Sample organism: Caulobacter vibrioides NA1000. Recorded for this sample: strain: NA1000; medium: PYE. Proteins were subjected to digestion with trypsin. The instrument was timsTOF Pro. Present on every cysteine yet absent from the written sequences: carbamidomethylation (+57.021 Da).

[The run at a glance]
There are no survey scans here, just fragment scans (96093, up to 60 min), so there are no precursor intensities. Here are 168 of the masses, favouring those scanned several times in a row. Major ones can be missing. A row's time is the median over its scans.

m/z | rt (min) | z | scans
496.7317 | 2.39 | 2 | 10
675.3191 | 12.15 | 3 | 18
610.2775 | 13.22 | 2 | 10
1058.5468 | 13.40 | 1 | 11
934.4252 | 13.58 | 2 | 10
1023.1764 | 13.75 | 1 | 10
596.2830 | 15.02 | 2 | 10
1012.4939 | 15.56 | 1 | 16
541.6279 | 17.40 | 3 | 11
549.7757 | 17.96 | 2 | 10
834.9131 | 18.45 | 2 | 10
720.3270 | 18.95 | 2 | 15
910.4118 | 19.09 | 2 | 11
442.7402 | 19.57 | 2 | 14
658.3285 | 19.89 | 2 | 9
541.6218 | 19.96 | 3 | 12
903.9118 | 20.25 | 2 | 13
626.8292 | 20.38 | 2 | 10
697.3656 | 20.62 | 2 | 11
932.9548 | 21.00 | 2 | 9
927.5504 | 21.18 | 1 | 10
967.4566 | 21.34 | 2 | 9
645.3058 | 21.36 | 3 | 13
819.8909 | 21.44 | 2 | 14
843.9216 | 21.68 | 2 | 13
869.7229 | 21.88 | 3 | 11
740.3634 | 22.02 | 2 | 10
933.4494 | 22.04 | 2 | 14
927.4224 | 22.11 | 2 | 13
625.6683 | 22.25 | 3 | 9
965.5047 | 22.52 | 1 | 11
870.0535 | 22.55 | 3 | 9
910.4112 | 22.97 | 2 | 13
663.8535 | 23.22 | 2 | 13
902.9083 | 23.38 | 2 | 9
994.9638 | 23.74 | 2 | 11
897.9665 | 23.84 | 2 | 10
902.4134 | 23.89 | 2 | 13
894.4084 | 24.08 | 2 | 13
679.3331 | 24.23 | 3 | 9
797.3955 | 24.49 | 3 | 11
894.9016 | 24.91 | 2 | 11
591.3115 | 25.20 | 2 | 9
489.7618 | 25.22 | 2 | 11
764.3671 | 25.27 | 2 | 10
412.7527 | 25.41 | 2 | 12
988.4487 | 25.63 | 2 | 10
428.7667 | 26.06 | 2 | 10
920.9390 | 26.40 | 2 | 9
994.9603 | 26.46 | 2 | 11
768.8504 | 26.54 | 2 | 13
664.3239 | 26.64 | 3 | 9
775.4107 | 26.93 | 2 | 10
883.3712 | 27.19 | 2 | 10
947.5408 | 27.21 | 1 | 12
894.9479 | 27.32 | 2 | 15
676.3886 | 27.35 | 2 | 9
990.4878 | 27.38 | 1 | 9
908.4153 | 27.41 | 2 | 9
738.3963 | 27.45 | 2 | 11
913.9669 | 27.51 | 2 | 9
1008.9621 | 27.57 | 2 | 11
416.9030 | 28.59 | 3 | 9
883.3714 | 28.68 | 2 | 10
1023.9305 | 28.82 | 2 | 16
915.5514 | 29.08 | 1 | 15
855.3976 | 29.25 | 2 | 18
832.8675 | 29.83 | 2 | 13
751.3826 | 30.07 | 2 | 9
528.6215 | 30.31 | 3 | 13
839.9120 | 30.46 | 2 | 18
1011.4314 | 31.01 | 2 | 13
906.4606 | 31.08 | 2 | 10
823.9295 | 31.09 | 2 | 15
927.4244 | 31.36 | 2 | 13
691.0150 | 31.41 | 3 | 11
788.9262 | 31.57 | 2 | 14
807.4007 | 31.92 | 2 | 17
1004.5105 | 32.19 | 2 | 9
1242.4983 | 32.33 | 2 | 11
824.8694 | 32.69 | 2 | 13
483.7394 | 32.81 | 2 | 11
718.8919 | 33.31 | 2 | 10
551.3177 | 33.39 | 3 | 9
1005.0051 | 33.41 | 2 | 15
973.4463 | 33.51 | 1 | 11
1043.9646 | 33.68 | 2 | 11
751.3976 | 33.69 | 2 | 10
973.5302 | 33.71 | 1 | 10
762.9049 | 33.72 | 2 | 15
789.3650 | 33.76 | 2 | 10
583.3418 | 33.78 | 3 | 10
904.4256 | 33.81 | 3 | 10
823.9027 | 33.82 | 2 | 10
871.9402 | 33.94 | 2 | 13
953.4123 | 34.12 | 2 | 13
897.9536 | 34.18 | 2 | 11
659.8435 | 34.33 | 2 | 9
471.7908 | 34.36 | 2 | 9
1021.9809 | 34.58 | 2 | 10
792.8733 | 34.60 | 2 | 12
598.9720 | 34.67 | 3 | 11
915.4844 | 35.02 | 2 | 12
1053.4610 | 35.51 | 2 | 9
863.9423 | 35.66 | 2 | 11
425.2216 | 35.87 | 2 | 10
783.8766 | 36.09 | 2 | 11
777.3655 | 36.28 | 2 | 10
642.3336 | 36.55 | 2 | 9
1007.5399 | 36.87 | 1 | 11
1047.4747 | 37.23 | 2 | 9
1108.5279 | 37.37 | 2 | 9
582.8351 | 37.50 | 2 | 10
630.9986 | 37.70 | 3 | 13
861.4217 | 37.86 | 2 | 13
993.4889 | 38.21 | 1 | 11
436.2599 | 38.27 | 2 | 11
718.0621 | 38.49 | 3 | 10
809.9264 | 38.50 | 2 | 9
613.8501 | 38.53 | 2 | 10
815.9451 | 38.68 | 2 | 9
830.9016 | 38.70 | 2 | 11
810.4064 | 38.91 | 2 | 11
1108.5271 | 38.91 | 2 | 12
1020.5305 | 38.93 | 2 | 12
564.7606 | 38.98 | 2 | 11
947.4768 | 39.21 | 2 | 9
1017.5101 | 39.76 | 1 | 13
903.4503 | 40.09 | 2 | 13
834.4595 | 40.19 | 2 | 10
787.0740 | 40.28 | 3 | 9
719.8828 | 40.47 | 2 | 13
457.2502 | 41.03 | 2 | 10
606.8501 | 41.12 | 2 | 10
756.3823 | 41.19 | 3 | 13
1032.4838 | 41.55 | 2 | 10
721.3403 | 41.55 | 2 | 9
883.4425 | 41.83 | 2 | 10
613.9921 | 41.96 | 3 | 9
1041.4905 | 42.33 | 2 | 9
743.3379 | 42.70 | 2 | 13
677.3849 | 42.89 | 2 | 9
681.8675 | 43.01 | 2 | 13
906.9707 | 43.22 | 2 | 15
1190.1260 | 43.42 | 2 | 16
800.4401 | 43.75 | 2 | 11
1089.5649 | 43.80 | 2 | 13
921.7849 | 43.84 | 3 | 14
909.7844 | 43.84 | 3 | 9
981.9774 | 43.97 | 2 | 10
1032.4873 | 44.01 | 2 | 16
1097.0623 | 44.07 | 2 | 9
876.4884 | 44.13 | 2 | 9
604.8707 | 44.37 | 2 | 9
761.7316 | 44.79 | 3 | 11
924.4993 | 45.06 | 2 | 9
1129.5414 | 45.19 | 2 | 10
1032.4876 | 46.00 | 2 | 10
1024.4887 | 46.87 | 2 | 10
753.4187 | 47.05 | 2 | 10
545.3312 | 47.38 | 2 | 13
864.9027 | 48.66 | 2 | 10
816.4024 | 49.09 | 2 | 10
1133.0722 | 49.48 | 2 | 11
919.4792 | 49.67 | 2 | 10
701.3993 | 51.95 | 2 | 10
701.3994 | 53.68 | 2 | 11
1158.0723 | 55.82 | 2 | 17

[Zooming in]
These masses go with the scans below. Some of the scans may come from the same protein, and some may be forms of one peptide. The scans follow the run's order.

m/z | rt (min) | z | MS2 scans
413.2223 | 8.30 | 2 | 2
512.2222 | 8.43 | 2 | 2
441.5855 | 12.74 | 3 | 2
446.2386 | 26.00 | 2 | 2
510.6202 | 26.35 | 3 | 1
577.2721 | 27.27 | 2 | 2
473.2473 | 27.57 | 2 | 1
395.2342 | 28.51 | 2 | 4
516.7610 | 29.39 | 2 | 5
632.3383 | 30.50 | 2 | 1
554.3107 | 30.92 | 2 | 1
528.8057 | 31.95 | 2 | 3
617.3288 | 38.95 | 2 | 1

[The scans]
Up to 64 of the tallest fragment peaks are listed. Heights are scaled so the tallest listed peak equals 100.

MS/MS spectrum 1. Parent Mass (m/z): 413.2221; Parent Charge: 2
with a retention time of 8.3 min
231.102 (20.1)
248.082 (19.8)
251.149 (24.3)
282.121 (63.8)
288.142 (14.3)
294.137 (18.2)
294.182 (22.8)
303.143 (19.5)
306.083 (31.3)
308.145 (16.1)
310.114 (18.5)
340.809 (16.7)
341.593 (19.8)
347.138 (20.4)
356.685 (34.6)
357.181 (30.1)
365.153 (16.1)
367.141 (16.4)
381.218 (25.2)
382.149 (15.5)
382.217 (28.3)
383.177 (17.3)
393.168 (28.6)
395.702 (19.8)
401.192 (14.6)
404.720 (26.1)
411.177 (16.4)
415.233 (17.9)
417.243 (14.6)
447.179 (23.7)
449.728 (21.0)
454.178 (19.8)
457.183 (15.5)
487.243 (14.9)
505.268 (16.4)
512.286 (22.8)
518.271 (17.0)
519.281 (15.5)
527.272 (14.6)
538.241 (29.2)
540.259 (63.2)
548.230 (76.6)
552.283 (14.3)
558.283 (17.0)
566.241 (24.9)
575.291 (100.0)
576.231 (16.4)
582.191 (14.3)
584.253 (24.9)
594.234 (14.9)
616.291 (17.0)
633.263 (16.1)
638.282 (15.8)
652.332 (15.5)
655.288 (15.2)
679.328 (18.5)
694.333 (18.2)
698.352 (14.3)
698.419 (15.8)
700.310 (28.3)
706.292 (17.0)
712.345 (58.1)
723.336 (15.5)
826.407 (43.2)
Hits:
  LHGHSFK: 99%
From: 6-carboxy-5,6,7,8-tetrahydropterin synthase (CCNA_03260, A0A0H3CB73)
Assignments:
231.102 (20.1) "none"
248.082 (19.8) "none"
251.149 (24.3) "b2"
282.121 (63.8) "int(GHS)"
288.142 (14.3) "none"
294.137 (18.2) "none"
294.182 (22.8) "y2"
303.143 (19.5) "none"
306.083 (31.3) "none"
308.145 (16.1) "none"
310.114 (18.5) "none"
340.809 (16.7) "none"
341.593 (19.8) "none"
347.138 (20.4) "none"
356.685 (34.6) "y6++"
357.181 (30.1) "none"
365.153 (16.1) "none"
367.141 (16.4) "none"
381.218 (25.2) "y3"
382.149 (15.5) "none"
382.217 (28.3) "none"
383.177 (17.3) "none"
393.168 (28.6) "none"
395.702 (19.8) "none"
401.192 (14.6) "none"
404.720 (26.1) "none"
411.177 (16.4) "none"
415.233 (17.9) "none"
417.243 (14.6) "none"
447.179 (23.7) "none"
449.728 (21.0) "none"
454.178 (19.8) "none"
457.183 (15.5) "none"
487.243 (14.9) "none"
505.268 (16.4) "none"
512.286 (22.8) "none"
518.271 (17.0) "y4"
519.281 (15.5) "none"
527.272 (14.6) "none"
538.241 (29.2) "none"
540.259 (63.2) "none"
548.230 (76.6) "none"
552.283 (14.3) "none"
558.283 (17.0) "none"
566.241 (24.9) "none"
575.291 (100.0) "y5"
576.231 (16.4) "none"
582.191 (14.3) "none"
584.253 (24.9) "none"
594.234 (14.9) "none"
616.291 (17.0) "none"
633.263 (16.1) "none"
638.282 (15.8) "none"
652.332 (15.5) "none"
655.288 (15.2) "none"
679.328 (18.5) "b6"
694.333 (18.2) "y6-H2O"
698.352 (14.3) "none"
698.419 (15.8) "none"
700.310 (28.3) "none"
706.292 (17.0) "none"
712.345 (58.1) "y6"
723.336 (15.5) "none"
826.407 (43.2) "none"

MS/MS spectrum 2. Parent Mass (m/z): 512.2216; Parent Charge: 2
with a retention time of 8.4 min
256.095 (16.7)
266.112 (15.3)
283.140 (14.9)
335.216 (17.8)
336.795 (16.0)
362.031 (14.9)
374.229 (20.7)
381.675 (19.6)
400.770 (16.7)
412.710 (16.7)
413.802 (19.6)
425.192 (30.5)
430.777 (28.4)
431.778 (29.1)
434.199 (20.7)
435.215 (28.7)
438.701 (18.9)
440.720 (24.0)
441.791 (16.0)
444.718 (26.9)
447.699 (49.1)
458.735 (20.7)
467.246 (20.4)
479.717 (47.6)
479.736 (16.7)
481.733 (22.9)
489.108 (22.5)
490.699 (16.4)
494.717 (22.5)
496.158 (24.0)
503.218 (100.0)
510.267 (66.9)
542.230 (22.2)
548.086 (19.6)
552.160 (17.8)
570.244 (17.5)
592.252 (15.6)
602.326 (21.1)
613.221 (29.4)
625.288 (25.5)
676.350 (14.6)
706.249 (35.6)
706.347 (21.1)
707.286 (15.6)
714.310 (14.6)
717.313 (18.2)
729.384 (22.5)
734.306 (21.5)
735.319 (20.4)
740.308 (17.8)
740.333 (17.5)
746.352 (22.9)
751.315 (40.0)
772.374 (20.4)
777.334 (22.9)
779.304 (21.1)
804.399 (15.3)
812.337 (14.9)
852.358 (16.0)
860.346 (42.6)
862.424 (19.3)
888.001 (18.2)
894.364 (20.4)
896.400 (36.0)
Hits: no reliable match

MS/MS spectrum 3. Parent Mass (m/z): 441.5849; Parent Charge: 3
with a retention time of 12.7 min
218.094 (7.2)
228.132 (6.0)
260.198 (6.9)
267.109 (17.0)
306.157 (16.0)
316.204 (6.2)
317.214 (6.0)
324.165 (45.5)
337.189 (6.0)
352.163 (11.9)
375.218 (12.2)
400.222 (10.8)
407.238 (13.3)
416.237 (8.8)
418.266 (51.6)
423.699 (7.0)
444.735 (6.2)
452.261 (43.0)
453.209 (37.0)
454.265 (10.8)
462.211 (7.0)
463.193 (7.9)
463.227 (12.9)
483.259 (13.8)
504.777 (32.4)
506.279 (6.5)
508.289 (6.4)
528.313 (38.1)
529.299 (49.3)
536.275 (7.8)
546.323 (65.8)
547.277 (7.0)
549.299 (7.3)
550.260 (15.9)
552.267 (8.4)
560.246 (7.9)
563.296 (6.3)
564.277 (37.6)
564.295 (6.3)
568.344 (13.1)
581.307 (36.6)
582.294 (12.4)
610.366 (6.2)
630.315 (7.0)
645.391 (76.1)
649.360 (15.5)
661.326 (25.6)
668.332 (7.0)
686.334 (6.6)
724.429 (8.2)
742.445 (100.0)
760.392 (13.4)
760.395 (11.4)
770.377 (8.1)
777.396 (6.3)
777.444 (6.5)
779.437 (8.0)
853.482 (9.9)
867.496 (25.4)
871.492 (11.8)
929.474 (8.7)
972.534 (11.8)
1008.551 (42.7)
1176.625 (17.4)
Hits:
  KSVHEPVQTGLK: 99%
From: ATP synthase subunit alpha (atpA, B8H5I2)
Assignments:
218.094 (7.2) "none"
228.132 (6.0) "int(VQ)"
260.198 (6.9) "y2"
267.109 (17.0) "int(HE)"
306.157 (16.0) "int(SVH-H2O)"
316.204 (6.2) "none"
317.214 (6.0) "y3"
324.165 (45.5) "int(SVH)"
337.189 (6.0) "none"
352.163 (11.9) "none"
375.218 (12.2) "none"
400.222 (10.8) "int(QTGL)"
407.238 (13.3) "none"
416.237 (8.8) "none"
418.266 (51.6) "y4"
423.699 (7.0) "none"
444.735 (6.2) "b8-NH3++"
452.261 (43.0) "b4"
453.209 (37.0) "int(SVHE)"
454.265 (10.8) "none"
462.211 (7.0) "none"
463.193 (7.9) "none"
463.227 (12.9) "int(VHEP)"
483.259 (13.8) "int(PVQTG)"
504.777 (32.4) "y9++"
506.279 (6.5) "none"
508.289 (6.4) "none"
528.313 (38.1) "y5-H2O"
529.299 (49.3) "y5-NH3"
536.275 (7.8) "none"
546.323 (65.8) "y5"
547.277 (7.0) "none"
549.299 (7.3) "none"
550.260 (15.9) "none"
552.267 (8.4) "none"
560.246 (7.9) "none"
563.296 (6.3) "b5-H2O"
564.277 (37.6) "b5-NH3"
564.295 (6.3) "none"
568.344 (13.1) "none"
581.307 (36.6) "b5"
582.294 (12.4) "none"
610.366 (6.2) "none"
630.315 (7.0) "none"
645.391 (76.1) "y6"
649.360 (15.5) "none"
661.326 (25.6) "b6-NH3"
668.332 (7.0) "none"
686.334 (6.6) "none"
724.429 (8.2) "y7-H2O"
742.445 (100.0) "y7"
760.392 (13.4) "none"
760.395 (11.4) "b7-NH3"
770.377 (8.1) "none"
777.396 (6.3) "none"
777.444 (6.5) "none"
779.437 (8.0) "none"
853.482 (9.9) "y8-H2O"
867.496 (25.4) "none"
871.492 (11.8) "y8"
929.474 (8.7) "none"
972.534 (11.8) "none"
1008.551 (42.7) "y9"
1176.625 (17.4) "b11"

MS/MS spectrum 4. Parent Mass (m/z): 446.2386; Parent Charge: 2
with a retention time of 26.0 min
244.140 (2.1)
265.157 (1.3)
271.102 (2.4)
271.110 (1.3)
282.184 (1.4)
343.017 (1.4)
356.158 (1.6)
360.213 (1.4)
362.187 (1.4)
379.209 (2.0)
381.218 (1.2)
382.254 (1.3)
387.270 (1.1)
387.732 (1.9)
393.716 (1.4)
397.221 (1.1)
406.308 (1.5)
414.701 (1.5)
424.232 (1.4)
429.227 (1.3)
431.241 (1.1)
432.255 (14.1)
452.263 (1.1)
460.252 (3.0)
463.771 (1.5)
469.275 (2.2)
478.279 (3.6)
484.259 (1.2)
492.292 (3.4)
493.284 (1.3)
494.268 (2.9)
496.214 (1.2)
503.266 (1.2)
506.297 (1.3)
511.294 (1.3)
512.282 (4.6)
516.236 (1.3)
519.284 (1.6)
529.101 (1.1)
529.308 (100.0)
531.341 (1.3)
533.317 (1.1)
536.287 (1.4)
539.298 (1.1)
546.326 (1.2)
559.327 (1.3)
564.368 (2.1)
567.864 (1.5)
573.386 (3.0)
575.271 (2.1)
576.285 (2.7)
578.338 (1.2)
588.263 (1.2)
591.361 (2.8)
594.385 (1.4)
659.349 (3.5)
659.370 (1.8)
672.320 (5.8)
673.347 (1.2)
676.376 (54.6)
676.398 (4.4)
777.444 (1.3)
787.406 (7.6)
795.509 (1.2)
Hits:
  SQFPGLSR: 90%
From: 6-carboxy-5,6,7,8-tetrahydropterin synthase (CCNA_03260, A0A0H3CB73)
Assignments:
244.140 (2.1) "y2-H2O"
265.157 (1.3) "y5++"
271.102 (2.4) "none"
271.110 (1.3) "none"
282.184 (1.4) "none"
343.017 (1.4) "none"
356.158 (1.6) "none"
360.213 (1.4) "none"
362.187 (1.4) "none"
379.209 (2.0) "none"
381.218 (1.2) "none"
382.254 (1.3) "none"
387.270 (1.1) "none"
387.732 (1.9) "none"
393.716 (1.4) "y7-H2O++"
397.221 (1.1) "none"
406.308 (1.5) "none"
414.701 (1.5) "none"
424.232 (1.4) "none"
429.227 (1.3) "none"
431.241 (1.1) "none"
432.255 (14.1) "y4"
452.263 (1.1) "none"
460.252 (3.0) "none"
463.771 (1.5) "none"
469.275 (2.2) "none"
478.279 (3.6) "none"
484.259 (1.2) "none"
492.292 (3.4) "none"
493.284 (1.3) "none"
494.268 (2.9) "none"
496.214 (1.2) "none"
503.266 (1.2) "none"
506.297 (1.3) "none"
511.294 (1.3) "y5-H2O"
512.282 (4.6) "y5-NH3"
516.236 (1.3) "none"
519.284 (1.6) "none"
529.101 (1.1) "none"
529.308 (100.0) "y5"
531.341 (1.3) "none"
533.317 (1.1) "none"
536.287 (1.4) "none"
539.298 (1.1) "none"
546.326 (1.2) "none"
559.327 (1.3) "none"
564.368 (2.1) "none"
567.864 (1.5) "none"
573.386 (3.0) "none"
575.271 (2.1) "none"
576.285 (2.7) "none"
578.338 (1.2) "none"
588.263 (1.2) "none"
591.361 (2.8) "none"
594.385 (1.4) "none"
659.349 (3.5) "y6-NH3"
659.370 (1.8) "none"
672.320 (5.8) "none"
673.347 (1.2) "none"
676.376 (54.6) "y6"
676.398 (4.4) "none"
777.444 (1.3) "none"
787.406 (7.6) "y7-NH3"
795.509 (1.2) "none"
Apparently also in the isolation window: HGIAIVAPDTSPR, charge 3, m/z 445.24; its peaks: 379.209 = b4 | 460.252 = y4 | 492.292 = b5 | 591.361 = b6

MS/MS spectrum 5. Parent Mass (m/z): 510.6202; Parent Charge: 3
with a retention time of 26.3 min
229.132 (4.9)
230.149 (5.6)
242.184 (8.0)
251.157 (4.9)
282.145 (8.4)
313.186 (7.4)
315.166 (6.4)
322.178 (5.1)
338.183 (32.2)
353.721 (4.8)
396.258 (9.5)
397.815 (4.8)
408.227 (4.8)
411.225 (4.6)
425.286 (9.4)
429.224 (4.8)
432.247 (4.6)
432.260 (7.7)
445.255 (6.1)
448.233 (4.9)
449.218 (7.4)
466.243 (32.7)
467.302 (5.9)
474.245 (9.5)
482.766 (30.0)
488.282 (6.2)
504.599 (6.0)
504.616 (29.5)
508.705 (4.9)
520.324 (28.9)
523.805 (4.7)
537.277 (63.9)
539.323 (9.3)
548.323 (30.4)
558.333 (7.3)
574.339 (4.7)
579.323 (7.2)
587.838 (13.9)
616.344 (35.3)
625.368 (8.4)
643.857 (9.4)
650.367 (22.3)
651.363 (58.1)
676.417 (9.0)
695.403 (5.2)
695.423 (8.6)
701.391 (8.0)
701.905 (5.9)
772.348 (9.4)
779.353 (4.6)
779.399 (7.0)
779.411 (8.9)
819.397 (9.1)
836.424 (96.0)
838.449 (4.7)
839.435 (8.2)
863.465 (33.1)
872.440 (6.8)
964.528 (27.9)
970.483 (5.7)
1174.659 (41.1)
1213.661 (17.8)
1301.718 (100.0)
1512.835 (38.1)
Hits:
  QVAGPIKGELAQYR: 99%
From: ATP synthase subunit alpha (atpA, B8H5I2)
Assignments:
229.132 (4.9) "none"
230.149 (5.6) "none"
242.184 (8.0) "none"
251.157 (4.9) "none"
282.145 (8.4) "b3-NH3"
313.186 (7.4) "int(LAQ)"
315.166 (6.4) "int(KGE)"
322.178 (5.1) "none"
338.183 (32.2) "y2"
353.721 (4.8) "none"
396.258 (9.5) "int(GPIK)"
397.815 (4.8) "none"
408.227 (4.8) "none"
411.225 (4.6) "none"
425.286 (9.4) "none"
429.224 (4.8) "none"
432.247 (4.6) "none"
432.260 (7.7) "none"
445.255 (6.1) "none"
448.233 (4.9) "y3-H2O"
449.218 (7.4) "y3-NH3"
466.243 (32.7) "y3"
467.302 (5.9) "none"
474.245 (9.5) "y8-NH3++"
482.766 (30.0) "y8++"
488.282 (6.2) "b10-H2O++"
504.599 (6.0) "none"
504.616 (29.5) "p-H2O+++"
508.705 (4.9) "none"
520.324 (28.9) "none"
523.805 (4.7) "b11-H2O++"
537.277 (63.9) "y4"
539.323 (9.3) "none"
548.323 (30.4) "b6-H2O"
558.333 (7.3) "none"
574.339 (4.7) "none"
579.323 (7.2) "y10-NH3++"
587.838 (13.9) "y10++"
616.344 (35.3) "y11++"
625.368 (8.4) "none"
643.857 (9.4) "none"
650.367 (22.3) "y5"
651.363 (58.1) "none"
676.417 (9.0) "b7-H2O"
695.403 (5.2) "none"
695.423 (8.6) "none"
701.391 (8.0) "y13++"
701.905 (5.9) "none"
772.348 (9.4) "none"
779.353 (4.6) "none"
779.399 (7.0) "y6"
779.411 (8.9) "none"
819.397 (9.1) "y7-NH3"
836.424 (96.0) "y7"
838.449 (4.7) "none"
839.435 (8.2) "none"
863.465 (33.1) "b9-NH3"
872.440 (6.8) "none"
964.528 (27.9) "y8"
970.483 (5.7) "none"
1174.659 (41.1) "y10"
1213.661 (17.8) "y11-H2O"
1301.718 (100.0) "none"
1512.835 (38.1) "none"

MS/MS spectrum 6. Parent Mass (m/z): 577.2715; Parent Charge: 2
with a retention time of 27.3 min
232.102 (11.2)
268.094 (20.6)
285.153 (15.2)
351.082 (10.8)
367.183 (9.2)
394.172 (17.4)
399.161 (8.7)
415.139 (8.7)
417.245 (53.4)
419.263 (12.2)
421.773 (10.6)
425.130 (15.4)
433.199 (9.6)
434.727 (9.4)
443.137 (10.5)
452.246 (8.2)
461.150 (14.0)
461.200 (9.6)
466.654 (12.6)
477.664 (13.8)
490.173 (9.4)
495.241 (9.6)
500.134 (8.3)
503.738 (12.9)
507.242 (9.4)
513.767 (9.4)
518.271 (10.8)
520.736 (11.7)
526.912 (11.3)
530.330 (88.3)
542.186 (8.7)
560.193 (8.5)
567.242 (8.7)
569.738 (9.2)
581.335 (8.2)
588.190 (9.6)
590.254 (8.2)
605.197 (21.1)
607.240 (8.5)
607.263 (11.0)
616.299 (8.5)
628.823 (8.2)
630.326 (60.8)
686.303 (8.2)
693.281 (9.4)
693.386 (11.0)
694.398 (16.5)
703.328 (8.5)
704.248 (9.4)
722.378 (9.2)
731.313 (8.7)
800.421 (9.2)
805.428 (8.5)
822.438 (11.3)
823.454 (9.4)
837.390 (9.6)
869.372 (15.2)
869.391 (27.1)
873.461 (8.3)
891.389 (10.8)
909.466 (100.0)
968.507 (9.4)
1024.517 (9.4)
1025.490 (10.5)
Hits:
  EDSEYLLER: 99%
From: DUF2336 domain-containing protein (CCNA_02408, A0A0H3CC06)
Assignments:
232.102 (11.2) "none"
268.094 (20.6) "none"
285.153 (15.2) "none"
351.082 (10.8) "none"
367.183 (9.2) "none"
394.172 (17.4) "none"
399.161 (8.7) "none"
415.139 (8.7) "none"
417.245 (53.4) "y3"
419.263 (12.2) "none"
421.773 (10.6) "none"
425.130 (15.4) "none"
433.199 (9.6) "none"
434.727 (9.4) "none"
443.137 (10.5) "b4-H2O"
452.246 (8.2) "none"
461.150 (14.0) "b4"
461.200 (9.6) "none"
466.654 (12.6) "none"
477.664 (13.8) "none"
490.173 (9.4) "none"
495.241 (9.6) "none"
500.134 (8.3) "none"
503.738 (12.9) "none"
507.242 (9.4) "none"
513.767 (9.4) "none"
518.271 (10.8) "none"
520.736 (11.7) "none"
526.912 (11.3) "none"
530.330 (88.3) "y4"
542.186 (8.7) "none"
560.193 (8.5) "none"
567.242 (8.7) "none"
569.738 (9.2) "none"
581.335 (8.2) "none"
588.190 (9.6) "none"
590.254 (8.2) "none"
605.197 (21.1) "none"
607.240 (8.5) "none"
607.263 (11.0) "none"
616.299 (8.5) "none"
628.823 (8.2) "none"
630.326 (60.8) "none"
686.303 (8.2) "none"
693.281 (9.4) "none"
693.386 (11.0) "y5"
694.398 (16.5) "none"
703.328 (8.5) "none"
704.248 (9.4) "none"
722.378 (9.2) "none"
731.313 (8.7) "none"
800.421 (9.2) "none"
805.428 (8.5) "none"
822.438 (11.3) "y6"
823.454 (9.4) "none"
837.390 (9.6) "none"
869.372 (15.2) "none"
869.391 (27.1) "none"
873.461 (8.3) "none"
891.389 (10.8) "none"
909.466 (100.0) "y7"
968.507 (9.4) "none"
1024.517 (9.4) "none"
1025.490 (10.5) "none"

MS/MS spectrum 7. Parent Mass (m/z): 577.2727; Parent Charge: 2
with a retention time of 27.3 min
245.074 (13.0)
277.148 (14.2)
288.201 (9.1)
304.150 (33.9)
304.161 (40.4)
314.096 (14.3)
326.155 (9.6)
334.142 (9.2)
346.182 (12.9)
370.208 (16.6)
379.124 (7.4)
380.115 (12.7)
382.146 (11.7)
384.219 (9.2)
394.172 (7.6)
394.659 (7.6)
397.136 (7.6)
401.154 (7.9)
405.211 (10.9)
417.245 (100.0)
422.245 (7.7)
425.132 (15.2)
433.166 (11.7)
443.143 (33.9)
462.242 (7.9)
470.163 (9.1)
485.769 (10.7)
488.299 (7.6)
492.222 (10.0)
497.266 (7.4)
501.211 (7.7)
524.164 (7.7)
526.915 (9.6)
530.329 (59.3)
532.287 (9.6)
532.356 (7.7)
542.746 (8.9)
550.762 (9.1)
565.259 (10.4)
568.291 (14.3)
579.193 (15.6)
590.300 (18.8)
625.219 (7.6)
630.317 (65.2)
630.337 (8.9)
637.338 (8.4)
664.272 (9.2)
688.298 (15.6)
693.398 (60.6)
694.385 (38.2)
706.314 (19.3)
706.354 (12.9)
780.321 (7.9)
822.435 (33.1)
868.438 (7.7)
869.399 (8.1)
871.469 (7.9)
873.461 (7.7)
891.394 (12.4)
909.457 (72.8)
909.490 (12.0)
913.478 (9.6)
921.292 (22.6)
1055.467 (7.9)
The same precursor as scan 6 and at about the same time. Shared peaks include scan 6's y3, y4, y5 and y6.
Hits:
  EDSEYLLER: 99%
From: DUF2336 domain-containing protein (CCNA_02408, A0A0H3CC06)
Assignments:
245.074 (13.0) "b2"
277.148 (14.2) "none"
288.201 (9.1) "none"
304.150 (33.9) "none"
304.161 (40.4) "y2"
314.096 (14.3) "b3-H2O"
326.155 (9.6) "none"
334.142 (9.2) "none"
346.182 (12.9) "none"
370.208 (16.6) "none"
379.124 (7.4) "none"
380.115 (12.7) "none"
382.146 (11.7) "none"
384.219 (9.2) "none"
394.172 (7.6) "none"
394.659 (7.6) "none"
397.136 (7.6) "none"
401.154 (7.9) "none"
405.211 (10.9) "none"
417.245 (100.0) "y3"
422.245 (7.7) "none"
425.132 (15.2) "none"
433.166 (11.7) "none"
443.143 (33.9) "b4-H2O"
462.242 (7.9) "none"
470.163 (9.1) "none"
485.769 (10.7) "none"
488.299 (7.6) "none"
492.222 (10.0) "none"
497.266 (7.4) "none"
501.211 (7.7) "none"
524.164 (7.7) "none"
526.915 (9.6) "none"
530.329 (59.3) "y4"
532.287 (9.6) "none"
532.356 (7.7) "none"
542.746 (8.9) "none"
550.762 (9.1) "none"
565.259 (10.4) "none"
568.291 (14.3) "none"
579.193 (15.6) "none"
590.300 (18.8) "none"
625.219 (7.6) "none"
630.317 (65.2) "none"
630.337 (8.9) "none"
637.338 (8.4) "none"
664.272 (9.2) "none"
688.298 (15.6) "none"
693.398 (60.6) "y5"
694.385 (38.2) "none"
706.314 (19.3) "none"
706.354 (12.9) "none"
780.321 (7.9) "none"
822.435 (33.1) "y6"
868.438 (7.7) "none"
869.399 (8.1) "none"
871.469 (7.9) "none"
873.461 (7.7) "none"
891.394 (12.4) "none"
909.457 (72.8) "none"
909.490 (12.0) "none"
913.478 (9.6) "none"
921.292 (22.6) "none"
1055.467 (7.9) "none"

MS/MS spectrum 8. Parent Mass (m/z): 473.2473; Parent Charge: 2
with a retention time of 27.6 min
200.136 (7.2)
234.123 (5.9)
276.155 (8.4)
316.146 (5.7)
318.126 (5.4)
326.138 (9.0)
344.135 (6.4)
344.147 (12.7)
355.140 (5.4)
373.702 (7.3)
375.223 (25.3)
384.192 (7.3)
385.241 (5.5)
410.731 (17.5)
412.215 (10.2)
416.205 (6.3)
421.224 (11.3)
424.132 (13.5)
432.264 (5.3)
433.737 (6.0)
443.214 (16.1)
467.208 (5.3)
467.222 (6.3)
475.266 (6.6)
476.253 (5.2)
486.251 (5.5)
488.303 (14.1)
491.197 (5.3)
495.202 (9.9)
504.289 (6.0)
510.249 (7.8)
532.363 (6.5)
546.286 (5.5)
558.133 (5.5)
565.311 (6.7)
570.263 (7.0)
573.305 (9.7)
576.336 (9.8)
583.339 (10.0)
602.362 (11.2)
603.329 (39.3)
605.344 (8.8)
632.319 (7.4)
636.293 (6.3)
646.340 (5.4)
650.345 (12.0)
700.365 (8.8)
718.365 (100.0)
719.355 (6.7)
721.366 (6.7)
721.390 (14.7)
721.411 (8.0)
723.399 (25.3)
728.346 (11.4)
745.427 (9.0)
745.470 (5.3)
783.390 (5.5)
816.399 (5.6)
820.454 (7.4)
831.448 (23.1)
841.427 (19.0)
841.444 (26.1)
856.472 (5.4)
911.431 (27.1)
Hits:
  NLDDLVEK: 99%
From: Colicin V production protein CvpA (CCNA_01731, A0A0H3CA62)
Assignments:
200.136 (7.2) "a2"
234.123 (5.9) "none"
276.155 (8.4) "y2"
316.146 (5.7) "none"
318.126 (5.4) "none"
326.138 (9.0) "b3-NH3"
344.135 (6.4) "none"
344.147 (12.7) "int(LDD)"
355.140 (5.4) "none"
373.702 (7.3) "none"
375.223 (25.3) "y3"
384.192 (7.3) "none"
385.241 (5.5) "none"
410.731 (17.5) "none"
412.215 (10.2) "none"
416.205 (6.3) "none"
421.224 (11.3) "none"
424.132 (13.5) "none"
432.264 (5.3) "none"
433.737 (6.0) "none"
443.214 (16.1) "int(DDLV)"
467.208 (5.3) "none"
467.222 (6.3) "none"
475.266 (6.6) "none"
476.253 (5.2) "none"
486.251 (5.5) "none"
488.303 (14.1) "y4"
491.197 (5.3) "none"
495.202 (9.9) "none"
504.289 (6.0) "none"
510.249 (7.8) "none"
532.363 (6.5) "none"
546.286 (5.5) "none"
558.133 (5.5) "none"
565.311 (6.7) "none"
570.263 (7.0) "none"
573.305 (9.7) "none"
576.336 (9.8) "none"
583.339 (10.0) "none"
602.362 (11.2) "none"
603.329 (39.3) "y5"
605.344 (8.8) "none"
632.319 (7.4) "none"
636.293 (6.3) "none"
646.340 (5.4) "none"
650.345 (12.0) "none"
700.365 (8.8) "y6-H2O"
718.365 (100.0) "y6"
719.355 (6.7) "none"
721.366 (6.7) "none"
721.390 (14.7) "none"
721.411 (8.0) "none"
723.399 (25.3) "none"
728.346 (11.4) "none"
745.427 (9.0) "none"
745.470 (5.3) "none"
783.390 (5.5) "none"
816.399 (5.6) "none"
820.454 (7.4) "none"
831.448 (23.1) "y7"
841.427 (19.0) "none"
841.444 (26.1) "none"
856.472 (5.4) "none"
911.431 (27.1) "none"

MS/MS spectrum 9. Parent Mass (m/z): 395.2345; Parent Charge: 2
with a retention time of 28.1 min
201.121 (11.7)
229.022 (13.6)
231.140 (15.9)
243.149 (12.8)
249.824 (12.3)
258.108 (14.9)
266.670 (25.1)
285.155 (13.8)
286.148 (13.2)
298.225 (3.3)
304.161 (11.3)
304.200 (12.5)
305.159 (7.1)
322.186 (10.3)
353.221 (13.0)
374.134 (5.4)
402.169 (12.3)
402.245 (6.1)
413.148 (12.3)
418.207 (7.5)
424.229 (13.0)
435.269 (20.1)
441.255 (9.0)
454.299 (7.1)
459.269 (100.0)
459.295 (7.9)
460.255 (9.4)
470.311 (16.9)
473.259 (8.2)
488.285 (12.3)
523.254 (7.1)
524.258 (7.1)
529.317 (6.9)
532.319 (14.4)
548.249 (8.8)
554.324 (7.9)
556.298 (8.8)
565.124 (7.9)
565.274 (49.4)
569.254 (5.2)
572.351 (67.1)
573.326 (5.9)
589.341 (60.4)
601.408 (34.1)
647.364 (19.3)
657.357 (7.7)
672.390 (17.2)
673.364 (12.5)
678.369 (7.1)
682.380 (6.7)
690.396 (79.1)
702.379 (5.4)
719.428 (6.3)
Hits:
  VTGPLFR: 99%
From: Colicin V production protein CvpA (CCNA_01731, A0A0H3CA62)
Assignments:
201.121 (11.7) "b2"
229.022 (13.6) "none"
231.140 (15.9) "none"
243.149 (12.8) "none"
249.824 (12.3) "none"
258.108 (14.9) "none"
266.670 (25.1) "y4++"
285.155 (13.8) "none"
286.148 (13.2) "none"
298.225 (3.3) "none"
304.161 (11.3) "none"
304.200 (12.5) "none"
305.159 (7.1) "y2-NH3"
322.186 (10.3) "y2"
353.221 (13.0) "none"
374.134 (5.4) "none"
402.169 (12.3) "none"
402.245 (6.1) "none"
413.148 (12.3) "none"
418.207 (7.5) "none"
424.229 (13.0) "none"
435.269 (20.1) "y3"
441.255 (9.0) "none"
454.299 (7.1) "none"
459.269 (100.0) "none"
459.295 (7.9) "none"
460.255 (9.4) "none"
470.311 (16.9) "none"
473.259 (8.2) "none"
488.285 (12.3) "none"
523.254 (7.1) "none"
524.258 (7.1) "none"
529.317 (6.9) "none"
532.319 (14.4) "y4"
548.249 (8.8) "none"
554.324 (7.9) "none"
556.298 (8.8) "none"
565.124 (7.9) "none"
565.274 (49.4) "none"
569.254 (5.2) "none"
572.351 (67.1) "none"
573.326 (5.9) "none"
589.341 (60.4) "y5"
601.408 (34.1) "none"
647.364 (19.3) "none"
657.357 (7.7) "none"
672.390 (17.2) "y6-H2O"
673.364 (12.5) "y6-NH3"
678.369 (7.1) "none"
682.380 (6.7) "none"
690.396 (79.1) "y6"
702.379 (5.4) "none"
719.428 (6.3) "none"

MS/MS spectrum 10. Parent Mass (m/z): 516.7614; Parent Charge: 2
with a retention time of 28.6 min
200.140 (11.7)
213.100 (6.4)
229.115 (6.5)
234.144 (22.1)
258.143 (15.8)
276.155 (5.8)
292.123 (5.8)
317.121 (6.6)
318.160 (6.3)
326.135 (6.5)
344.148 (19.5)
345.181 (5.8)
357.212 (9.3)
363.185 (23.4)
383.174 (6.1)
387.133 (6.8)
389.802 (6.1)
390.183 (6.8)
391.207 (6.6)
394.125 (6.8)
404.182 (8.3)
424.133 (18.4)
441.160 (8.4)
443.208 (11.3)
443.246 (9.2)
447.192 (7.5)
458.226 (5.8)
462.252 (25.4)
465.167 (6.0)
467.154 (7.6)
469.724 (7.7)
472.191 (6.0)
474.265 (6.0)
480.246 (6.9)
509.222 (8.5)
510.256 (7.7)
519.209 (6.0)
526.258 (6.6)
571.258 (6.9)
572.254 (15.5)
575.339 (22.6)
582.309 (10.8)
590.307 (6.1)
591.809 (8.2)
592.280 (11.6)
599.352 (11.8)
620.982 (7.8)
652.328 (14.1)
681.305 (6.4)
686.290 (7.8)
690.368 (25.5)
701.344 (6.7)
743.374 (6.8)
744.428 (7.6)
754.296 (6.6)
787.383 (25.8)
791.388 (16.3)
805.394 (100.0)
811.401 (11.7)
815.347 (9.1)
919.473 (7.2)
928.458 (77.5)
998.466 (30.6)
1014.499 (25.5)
Against scan 8, the neutral mass is about 87.03 Da heavier. Shifted by that mass: scan 8's y2 to 363.185 (y3 here), y3 to 462.252 (y4 here), y4 to 575.339 (y5 here), y5 to 690.368 (y6 here), y6 to 805.394 (y7 here).
Hits:
  NLDDLVEKS: 99%
From: Colicin V production protein CvpA (CCNA_01731, A0A0H3CA62)
Assignments:
200.140 (11.7) "a2"
213.100 (6.4) "none"
229.115 (6.5) "none"
234.144 (22.1) "y2"
258.143 (15.8) "none"
276.155 (5.8) "none"
292.123 (5.8) "none"
317.121 (6.6) "none"
318.160 (6.3) "none"
326.135 (6.5) "b3-NH3"
344.148 (19.5) "none"
345.181 (5.8) "y3-H2O"
357.212 (9.3) "int(VEK)"
363.185 (23.4) "y3"
383.174 (6.1) "none"
387.133 (6.8) "none"
389.802 (6.1) "none"
390.183 (6.8) "none"
391.207 (6.6) "none"
394.125 (6.8) "none"
404.182 (8.3) "none"
424.133 (18.4) "none"
441.160 (8.4) "b4-NH3"
443.208 (11.3) "none"
443.246 (9.2) "none"
447.192 (7.5) "none"
458.226 (5.8) "none"
462.252 (25.4) "y4"
465.167 (6.0) "none"
467.154 (7.6) "none"
469.724 (7.7) "none"
472.191 (6.0) "none"
474.265 (6.0) "none"
480.246 (6.9) "none"
509.222 (8.5) "none"
510.256 (7.7) "none"
519.209 (6.0) "none"
526.258 (6.6) "none"
571.258 (6.9) "none"
572.254 (15.5) "none"
575.339 (22.6) "y5"
582.309 (10.8) "none"
590.307 (6.1) "none"
591.809 (8.2) "none"
592.280 (11.6) "none"
599.352 (11.8) "none"
620.982 (7.8) "none"
652.328 (14.1) "b6-H2O"
681.305 (6.4) "none"
686.290 (7.8) "none"
690.368 (25.5) "y6"
701.344 (6.7) "none"
743.374 (6.8) "none"
744.428 (7.6) "none"
754.296 (6.6) "none"
787.383 (25.8) "y7-H2O"
791.388 (16.3) "none"
805.394 (100.0) "y7"
811.401 (11.7) "none"
815.347 (9.1) "none"
919.473 (7.2) "none"
928.458 (77.5) "none"
998.466 (30.6) "none"
1014.499 (25.5) "none"

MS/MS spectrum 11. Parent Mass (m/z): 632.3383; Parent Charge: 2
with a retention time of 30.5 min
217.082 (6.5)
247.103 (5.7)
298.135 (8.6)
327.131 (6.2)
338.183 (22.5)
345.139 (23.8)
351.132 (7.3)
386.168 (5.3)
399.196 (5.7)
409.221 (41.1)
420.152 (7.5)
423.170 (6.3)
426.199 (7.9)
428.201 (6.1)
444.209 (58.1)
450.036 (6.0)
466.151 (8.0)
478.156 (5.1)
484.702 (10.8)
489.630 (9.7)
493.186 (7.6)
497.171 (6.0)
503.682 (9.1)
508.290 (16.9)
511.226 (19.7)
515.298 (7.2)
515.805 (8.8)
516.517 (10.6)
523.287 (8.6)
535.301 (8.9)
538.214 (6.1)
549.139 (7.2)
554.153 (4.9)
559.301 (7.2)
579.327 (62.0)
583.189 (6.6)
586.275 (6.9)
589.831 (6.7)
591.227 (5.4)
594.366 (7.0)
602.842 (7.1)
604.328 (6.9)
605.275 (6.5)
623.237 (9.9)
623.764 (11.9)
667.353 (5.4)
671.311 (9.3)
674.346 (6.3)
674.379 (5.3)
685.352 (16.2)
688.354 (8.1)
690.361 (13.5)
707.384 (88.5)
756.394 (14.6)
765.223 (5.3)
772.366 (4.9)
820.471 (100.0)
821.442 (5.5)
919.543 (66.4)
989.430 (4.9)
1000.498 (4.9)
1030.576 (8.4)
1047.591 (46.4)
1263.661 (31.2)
Hits:
  SEQVLQAVAYR: 99%
From: DUF2336 domain-containing protein (CCNA_02408, A0A0H3CC06)
Assignments:
217.082 (6.5) "b2"
247.103 (5.7) "none"
298.135 (8.6) "none"
327.131 (6.2) "b3-H2O"
338.183 (22.5) "y2"
345.139 (23.8) "b3"
351.132 (7.3) "none"
386.168 (5.3) "none"
399.196 (5.7) "none"
409.221 (41.1) "y3"
420.152 (7.5) "none"
423.170 (6.3) "none"
426.199 (7.9) "b4-H2O"
428.201 (6.1) "none"
444.209 (58.1) "b4"
450.036 (6.0) "none"
466.151 (8.0) "none"
478.156 (5.1) "none"
484.702 (10.8) "none"
489.630 (9.7) "none"
493.186 (7.6) "none"
497.171 (6.0) "none"
503.682 (9.1) "none"
508.290 (16.9) "y4"
511.226 (19.7) "none"
515.298 (7.2) "none"
515.805 (8.8) "none"
516.517 (10.6) "none"
523.287 (8.6) "none"
535.301 (8.9) "none"
538.214 (6.1) "none"
549.139 (7.2) "none"
554.153 (4.9) "none"
559.301 (7.2) "none"
579.327 (62.0) "y5"
583.189 (6.6) "none"
586.275 (6.9) "none"
589.831 (6.7) "none"
591.227 (5.4) "none"
594.366 (7.0) "none"
602.842 (7.1) "none"
604.328 (6.9) "none"
605.275 (6.5) "none"
623.237 (9.9) "none"
623.764 (11.9) "none"
667.353 (5.4) "b6-H2O"
671.311 (9.3) "none"
674.346 (6.3) "none"
674.379 (5.3) "none"
685.352 (16.2) "b6"
688.354 (8.1) "none"
690.361 (13.5) "y6-NH3"
707.384 (88.5) "y6"
756.394 (14.6) "b7"
765.223 (5.3) "none"
772.366 (4.9) "none"
820.471 (100.0) "y7"
821.442 (5.5) "none"
919.543 (66.4) "y8"
989.430 (4.9) "none"
1000.498 (4.9) "none"
1030.576 (8.4) "y9-NH3"
1047.591 (46.4) "y9"
1263.661 (31.2) "none"

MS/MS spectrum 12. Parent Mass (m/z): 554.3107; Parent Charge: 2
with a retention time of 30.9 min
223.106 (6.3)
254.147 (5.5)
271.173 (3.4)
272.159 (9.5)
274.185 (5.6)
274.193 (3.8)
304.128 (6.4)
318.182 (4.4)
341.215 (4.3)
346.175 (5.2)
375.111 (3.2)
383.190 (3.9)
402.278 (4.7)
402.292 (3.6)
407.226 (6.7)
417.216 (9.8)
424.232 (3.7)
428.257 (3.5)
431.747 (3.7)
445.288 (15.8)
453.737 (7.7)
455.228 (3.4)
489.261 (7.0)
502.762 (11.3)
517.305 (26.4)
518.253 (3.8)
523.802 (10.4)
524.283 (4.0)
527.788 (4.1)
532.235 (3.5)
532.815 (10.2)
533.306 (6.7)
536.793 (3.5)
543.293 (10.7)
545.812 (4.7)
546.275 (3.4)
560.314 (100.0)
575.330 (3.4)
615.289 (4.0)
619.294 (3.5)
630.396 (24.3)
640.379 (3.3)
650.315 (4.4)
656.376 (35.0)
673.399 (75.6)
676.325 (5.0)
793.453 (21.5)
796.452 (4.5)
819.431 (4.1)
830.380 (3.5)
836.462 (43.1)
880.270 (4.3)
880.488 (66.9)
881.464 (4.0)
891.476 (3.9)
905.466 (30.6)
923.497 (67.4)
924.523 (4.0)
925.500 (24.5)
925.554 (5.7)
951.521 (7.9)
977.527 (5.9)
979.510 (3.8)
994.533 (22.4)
Hits: no peptide assigned

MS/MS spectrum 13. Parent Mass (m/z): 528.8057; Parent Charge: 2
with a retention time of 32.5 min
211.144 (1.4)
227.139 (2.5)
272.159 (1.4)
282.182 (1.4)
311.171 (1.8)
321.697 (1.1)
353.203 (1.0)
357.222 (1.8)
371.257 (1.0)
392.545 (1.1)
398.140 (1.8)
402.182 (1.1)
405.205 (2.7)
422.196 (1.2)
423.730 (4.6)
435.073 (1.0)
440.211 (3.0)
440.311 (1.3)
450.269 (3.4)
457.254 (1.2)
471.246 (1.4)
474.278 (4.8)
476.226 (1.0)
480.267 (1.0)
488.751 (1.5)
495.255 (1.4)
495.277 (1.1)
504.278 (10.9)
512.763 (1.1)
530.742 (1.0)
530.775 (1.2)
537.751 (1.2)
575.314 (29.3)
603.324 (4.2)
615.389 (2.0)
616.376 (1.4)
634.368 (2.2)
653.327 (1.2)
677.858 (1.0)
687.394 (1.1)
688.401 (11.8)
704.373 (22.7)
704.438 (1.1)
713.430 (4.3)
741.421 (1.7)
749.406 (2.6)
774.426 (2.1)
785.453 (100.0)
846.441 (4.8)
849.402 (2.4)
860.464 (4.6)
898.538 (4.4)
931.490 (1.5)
Hits:
  SALPLAVTER: 99%
From: DUF2336 domain-containing protein (CCNA_02408, A0A0H3CC06)
Assignments:
211.144 (1.4) "int(LP)"
227.139 (2.5) "none"
272.159 (1.4) "b3"
282.182 (1.4) "int(ALP)"
311.171 (1.8) "none"
321.697 (1.1) "none"
353.203 (1.0) "none"
357.222 (1.8) "none"
371.257 (1.0) "none"
392.545 (1.1) "none"
398.140 (1.8) "none"
402.182 (1.1) "none"
405.205 (2.7) "y3"
422.196 (1.2) "none"
423.730 (4.6) "none"
435.073 (1.0) "none"
440.211 (3.0) "none"
440.311 (1.3) "none"
450.269 (3.4) "none"
457.254 (1.2) "none"
471.246 (1.4) "none"
474.278 (4.8) "none"
476.226 (1.0) "none"
480.267 (1.0) "none"
488.751 (1.5) "none"
495.255 (1.4) "none"
495.277 (1.1) "none"
504.278 (10.9) "y4"
512.763 (1.1) "none"
530.742 (1.0) "none"
530.775 (1.2) "none"
537.751 (1.2) "none"
575.314 (29.3) "y5"
603.324 (4.2) "none"
615.389 (2.0) "none"
616.376 (1.4) "none"
634.368 (2.2) "none"
653.327 (1.2) "none"
677.858 (1.0) "none"
687.394 (1.1) "none"
688.401 (11.8) "y6"
704.373 (22.7) "none"
704.438 (1.1) "none"
713.430 (4.3) "none"
741.421 (1.7) "none"
749.406 (2.6) "none"
774.426 (2.1) "none"
785.453 (100.0) "y7"
846.441 (4.8) "none"
849.402 (2.4) "none"
860.464 (4.6) "none"
898.538 (4.4) "y8"
931.490 (1.5) "none"

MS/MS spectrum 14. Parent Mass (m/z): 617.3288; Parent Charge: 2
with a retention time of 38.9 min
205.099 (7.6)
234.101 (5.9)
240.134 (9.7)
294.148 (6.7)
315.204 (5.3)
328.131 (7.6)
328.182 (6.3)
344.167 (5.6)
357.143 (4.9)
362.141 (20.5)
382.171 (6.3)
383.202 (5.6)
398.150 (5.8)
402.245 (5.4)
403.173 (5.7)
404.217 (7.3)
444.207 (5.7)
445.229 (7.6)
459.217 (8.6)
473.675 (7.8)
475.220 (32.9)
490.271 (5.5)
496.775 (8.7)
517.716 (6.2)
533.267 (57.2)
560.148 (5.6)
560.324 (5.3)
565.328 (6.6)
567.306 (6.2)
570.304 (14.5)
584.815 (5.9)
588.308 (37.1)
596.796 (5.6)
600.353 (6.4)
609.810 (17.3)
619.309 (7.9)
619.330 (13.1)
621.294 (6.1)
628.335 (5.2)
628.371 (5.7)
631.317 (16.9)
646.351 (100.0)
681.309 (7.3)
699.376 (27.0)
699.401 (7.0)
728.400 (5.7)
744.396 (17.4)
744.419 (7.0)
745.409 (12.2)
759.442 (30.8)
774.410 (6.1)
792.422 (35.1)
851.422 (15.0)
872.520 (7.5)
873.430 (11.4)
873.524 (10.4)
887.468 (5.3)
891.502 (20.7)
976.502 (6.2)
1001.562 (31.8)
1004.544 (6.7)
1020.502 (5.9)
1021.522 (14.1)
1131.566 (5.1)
Hits:
  TMELILGATER: 99%
From: DUF2336 domain-containing protein (CCNA_02408, A0A0H3CC06)
Assignments:
205.099 (7.6) "a2"
234.101 (5.9) "none"
240.134 (9.7) "none"
294.148 (6.7) "none"
315.204 (5.3) "none"
328.131 (7.6) "none"
328.182 (6.3) "none"
344.167 (5.6) "none"
357.143 (4.9) "none"
362.141 (20.5) "b3"
382.171 (6.3) "none"
383.202 (5.6) "none"
398.150 (5.8) "none"
402.245 (5.4) "none"
403.173 (5.7) "none"
404.217 (7.3) "none"
444.207 (5.7) "none"
445.229 (7.6) "none"
459.217 (8.6) "y4-NH3"
473.675 (7.8) "none"
475.220 (32.9) "b4"
490.271 (5.5) "none"
496.775 (8.7) "none"
517.716 (6.2) "none"
533.267 (57.2) "y5"
560.148 (5.6) "none"
560.324 (5.3) "none"
565.328 (6.6) "none"
567.306 (6.2) "none"
570.304 (14.5) "b5-H2O"
584.815 (5.9) "none"
588.308 (37.1) "b5"
596.796 (5.6) "none"
600.353 (6.4) "none"
609.810 (17.3) "none"
619.309 (7.9) "none"
619.330 (13.1) "none"
621.294 (6.1) "none"
628.335 (5.2) "y6-H2O"
628.371 (5.7) "none"
631.317 (16.9) "none"
646.351 (100.0) "y6"
681.309 (7.3) "none"
699.376 (27.0) "none"
699.401 (7.0) "none"
728.400 (5.7) "none"
744.396 (17.4) "none"
744.419 (7.0) "none"
745.409 (12.2) "none"
759.442 (30.8) "y7"
774.410 (6.1) "none"
792.422 (35.1) "none"
851.422 (15.0) "none"
872.520 (7.5) "y8"
873.430 (11.4) "none"
873.524 (10.4) "none"
887.468 (5.3) "none"
891.502 (20.7) "none"
976.502 (6.2) "none"
1001.562 (31.8) "y9"
1004.544 (6.7) "none"
1020.502 (5.9) "none"
1021.522 (14.1) "none"
1131.566 (5.1) "none"

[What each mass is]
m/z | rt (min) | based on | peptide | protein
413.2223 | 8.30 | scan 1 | LHGHSFK | 6-carboxy-5,6,7,8-tetrahydropterin synthase (A0A0H3CB73)
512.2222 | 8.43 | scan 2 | not assigned | -
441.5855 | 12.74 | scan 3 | KSVHEPVQTGLK | atpA
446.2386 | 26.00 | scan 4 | SQFPGLSR | 6-carboxy-5,6,7,8-tetrahydropterin synthase (A0A0H3CB73)
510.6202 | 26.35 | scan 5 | QVAGPIKGELAQYR | atpA
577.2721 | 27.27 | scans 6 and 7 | EDSEYLLER | DUF2336 domain-containing protein (A0A0H3CC06)
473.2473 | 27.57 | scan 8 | NLDDLVEK | Colicin V production protein CvpA (A0A0H3CA62)
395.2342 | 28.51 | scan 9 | VTGPLFR | Colicin V production protein CvpA (A0A0H3CA62)
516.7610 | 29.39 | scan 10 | NLDDLVEKS | Colicin V production protein CvpA (A0A0H3CA62)
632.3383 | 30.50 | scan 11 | SEQVLQAVAYR | DUF2336 domain-containing protein (A0A0H3CC06)
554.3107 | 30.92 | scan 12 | not assigned | -
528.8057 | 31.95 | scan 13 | SALPLAVTER | DUF2336 domain-containing protein (A0A0H3CC06)
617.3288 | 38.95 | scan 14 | TMELILGATER | DUF2336 domain-containing protein (A0A0H3CC06)

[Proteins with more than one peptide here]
- Scans 1 and 4: 2 peptides of 6-carboxy-5,6,7,8-tetrahydropterin synthase (CCNA_03260, A0A0H3CB73). These scans cover residues 31-37 and 98-105 of its 121 residues.
- Scans 3 and 5: 2 peptides of ATP synthase subunit alpha (atpA, B8H5I2). These scans cover residues 141-152 and 386-399 of its 510 residues.
- Scans 6, 7, 11, 13 and 14: 4 peptides of DUF2336 domain-containing protein (CCNA_02408, A0A0H3CC06). These scans cover residues 173-193, 217-227 and 356-364 of its 377 residues.
- Scans 8, 9 and 10: 3 peptides of Colicin V production protein CvpA (CCNA_01731, A0A0H3CA62). These scans cover residues 47-53 and 196-204 of its 205 residues.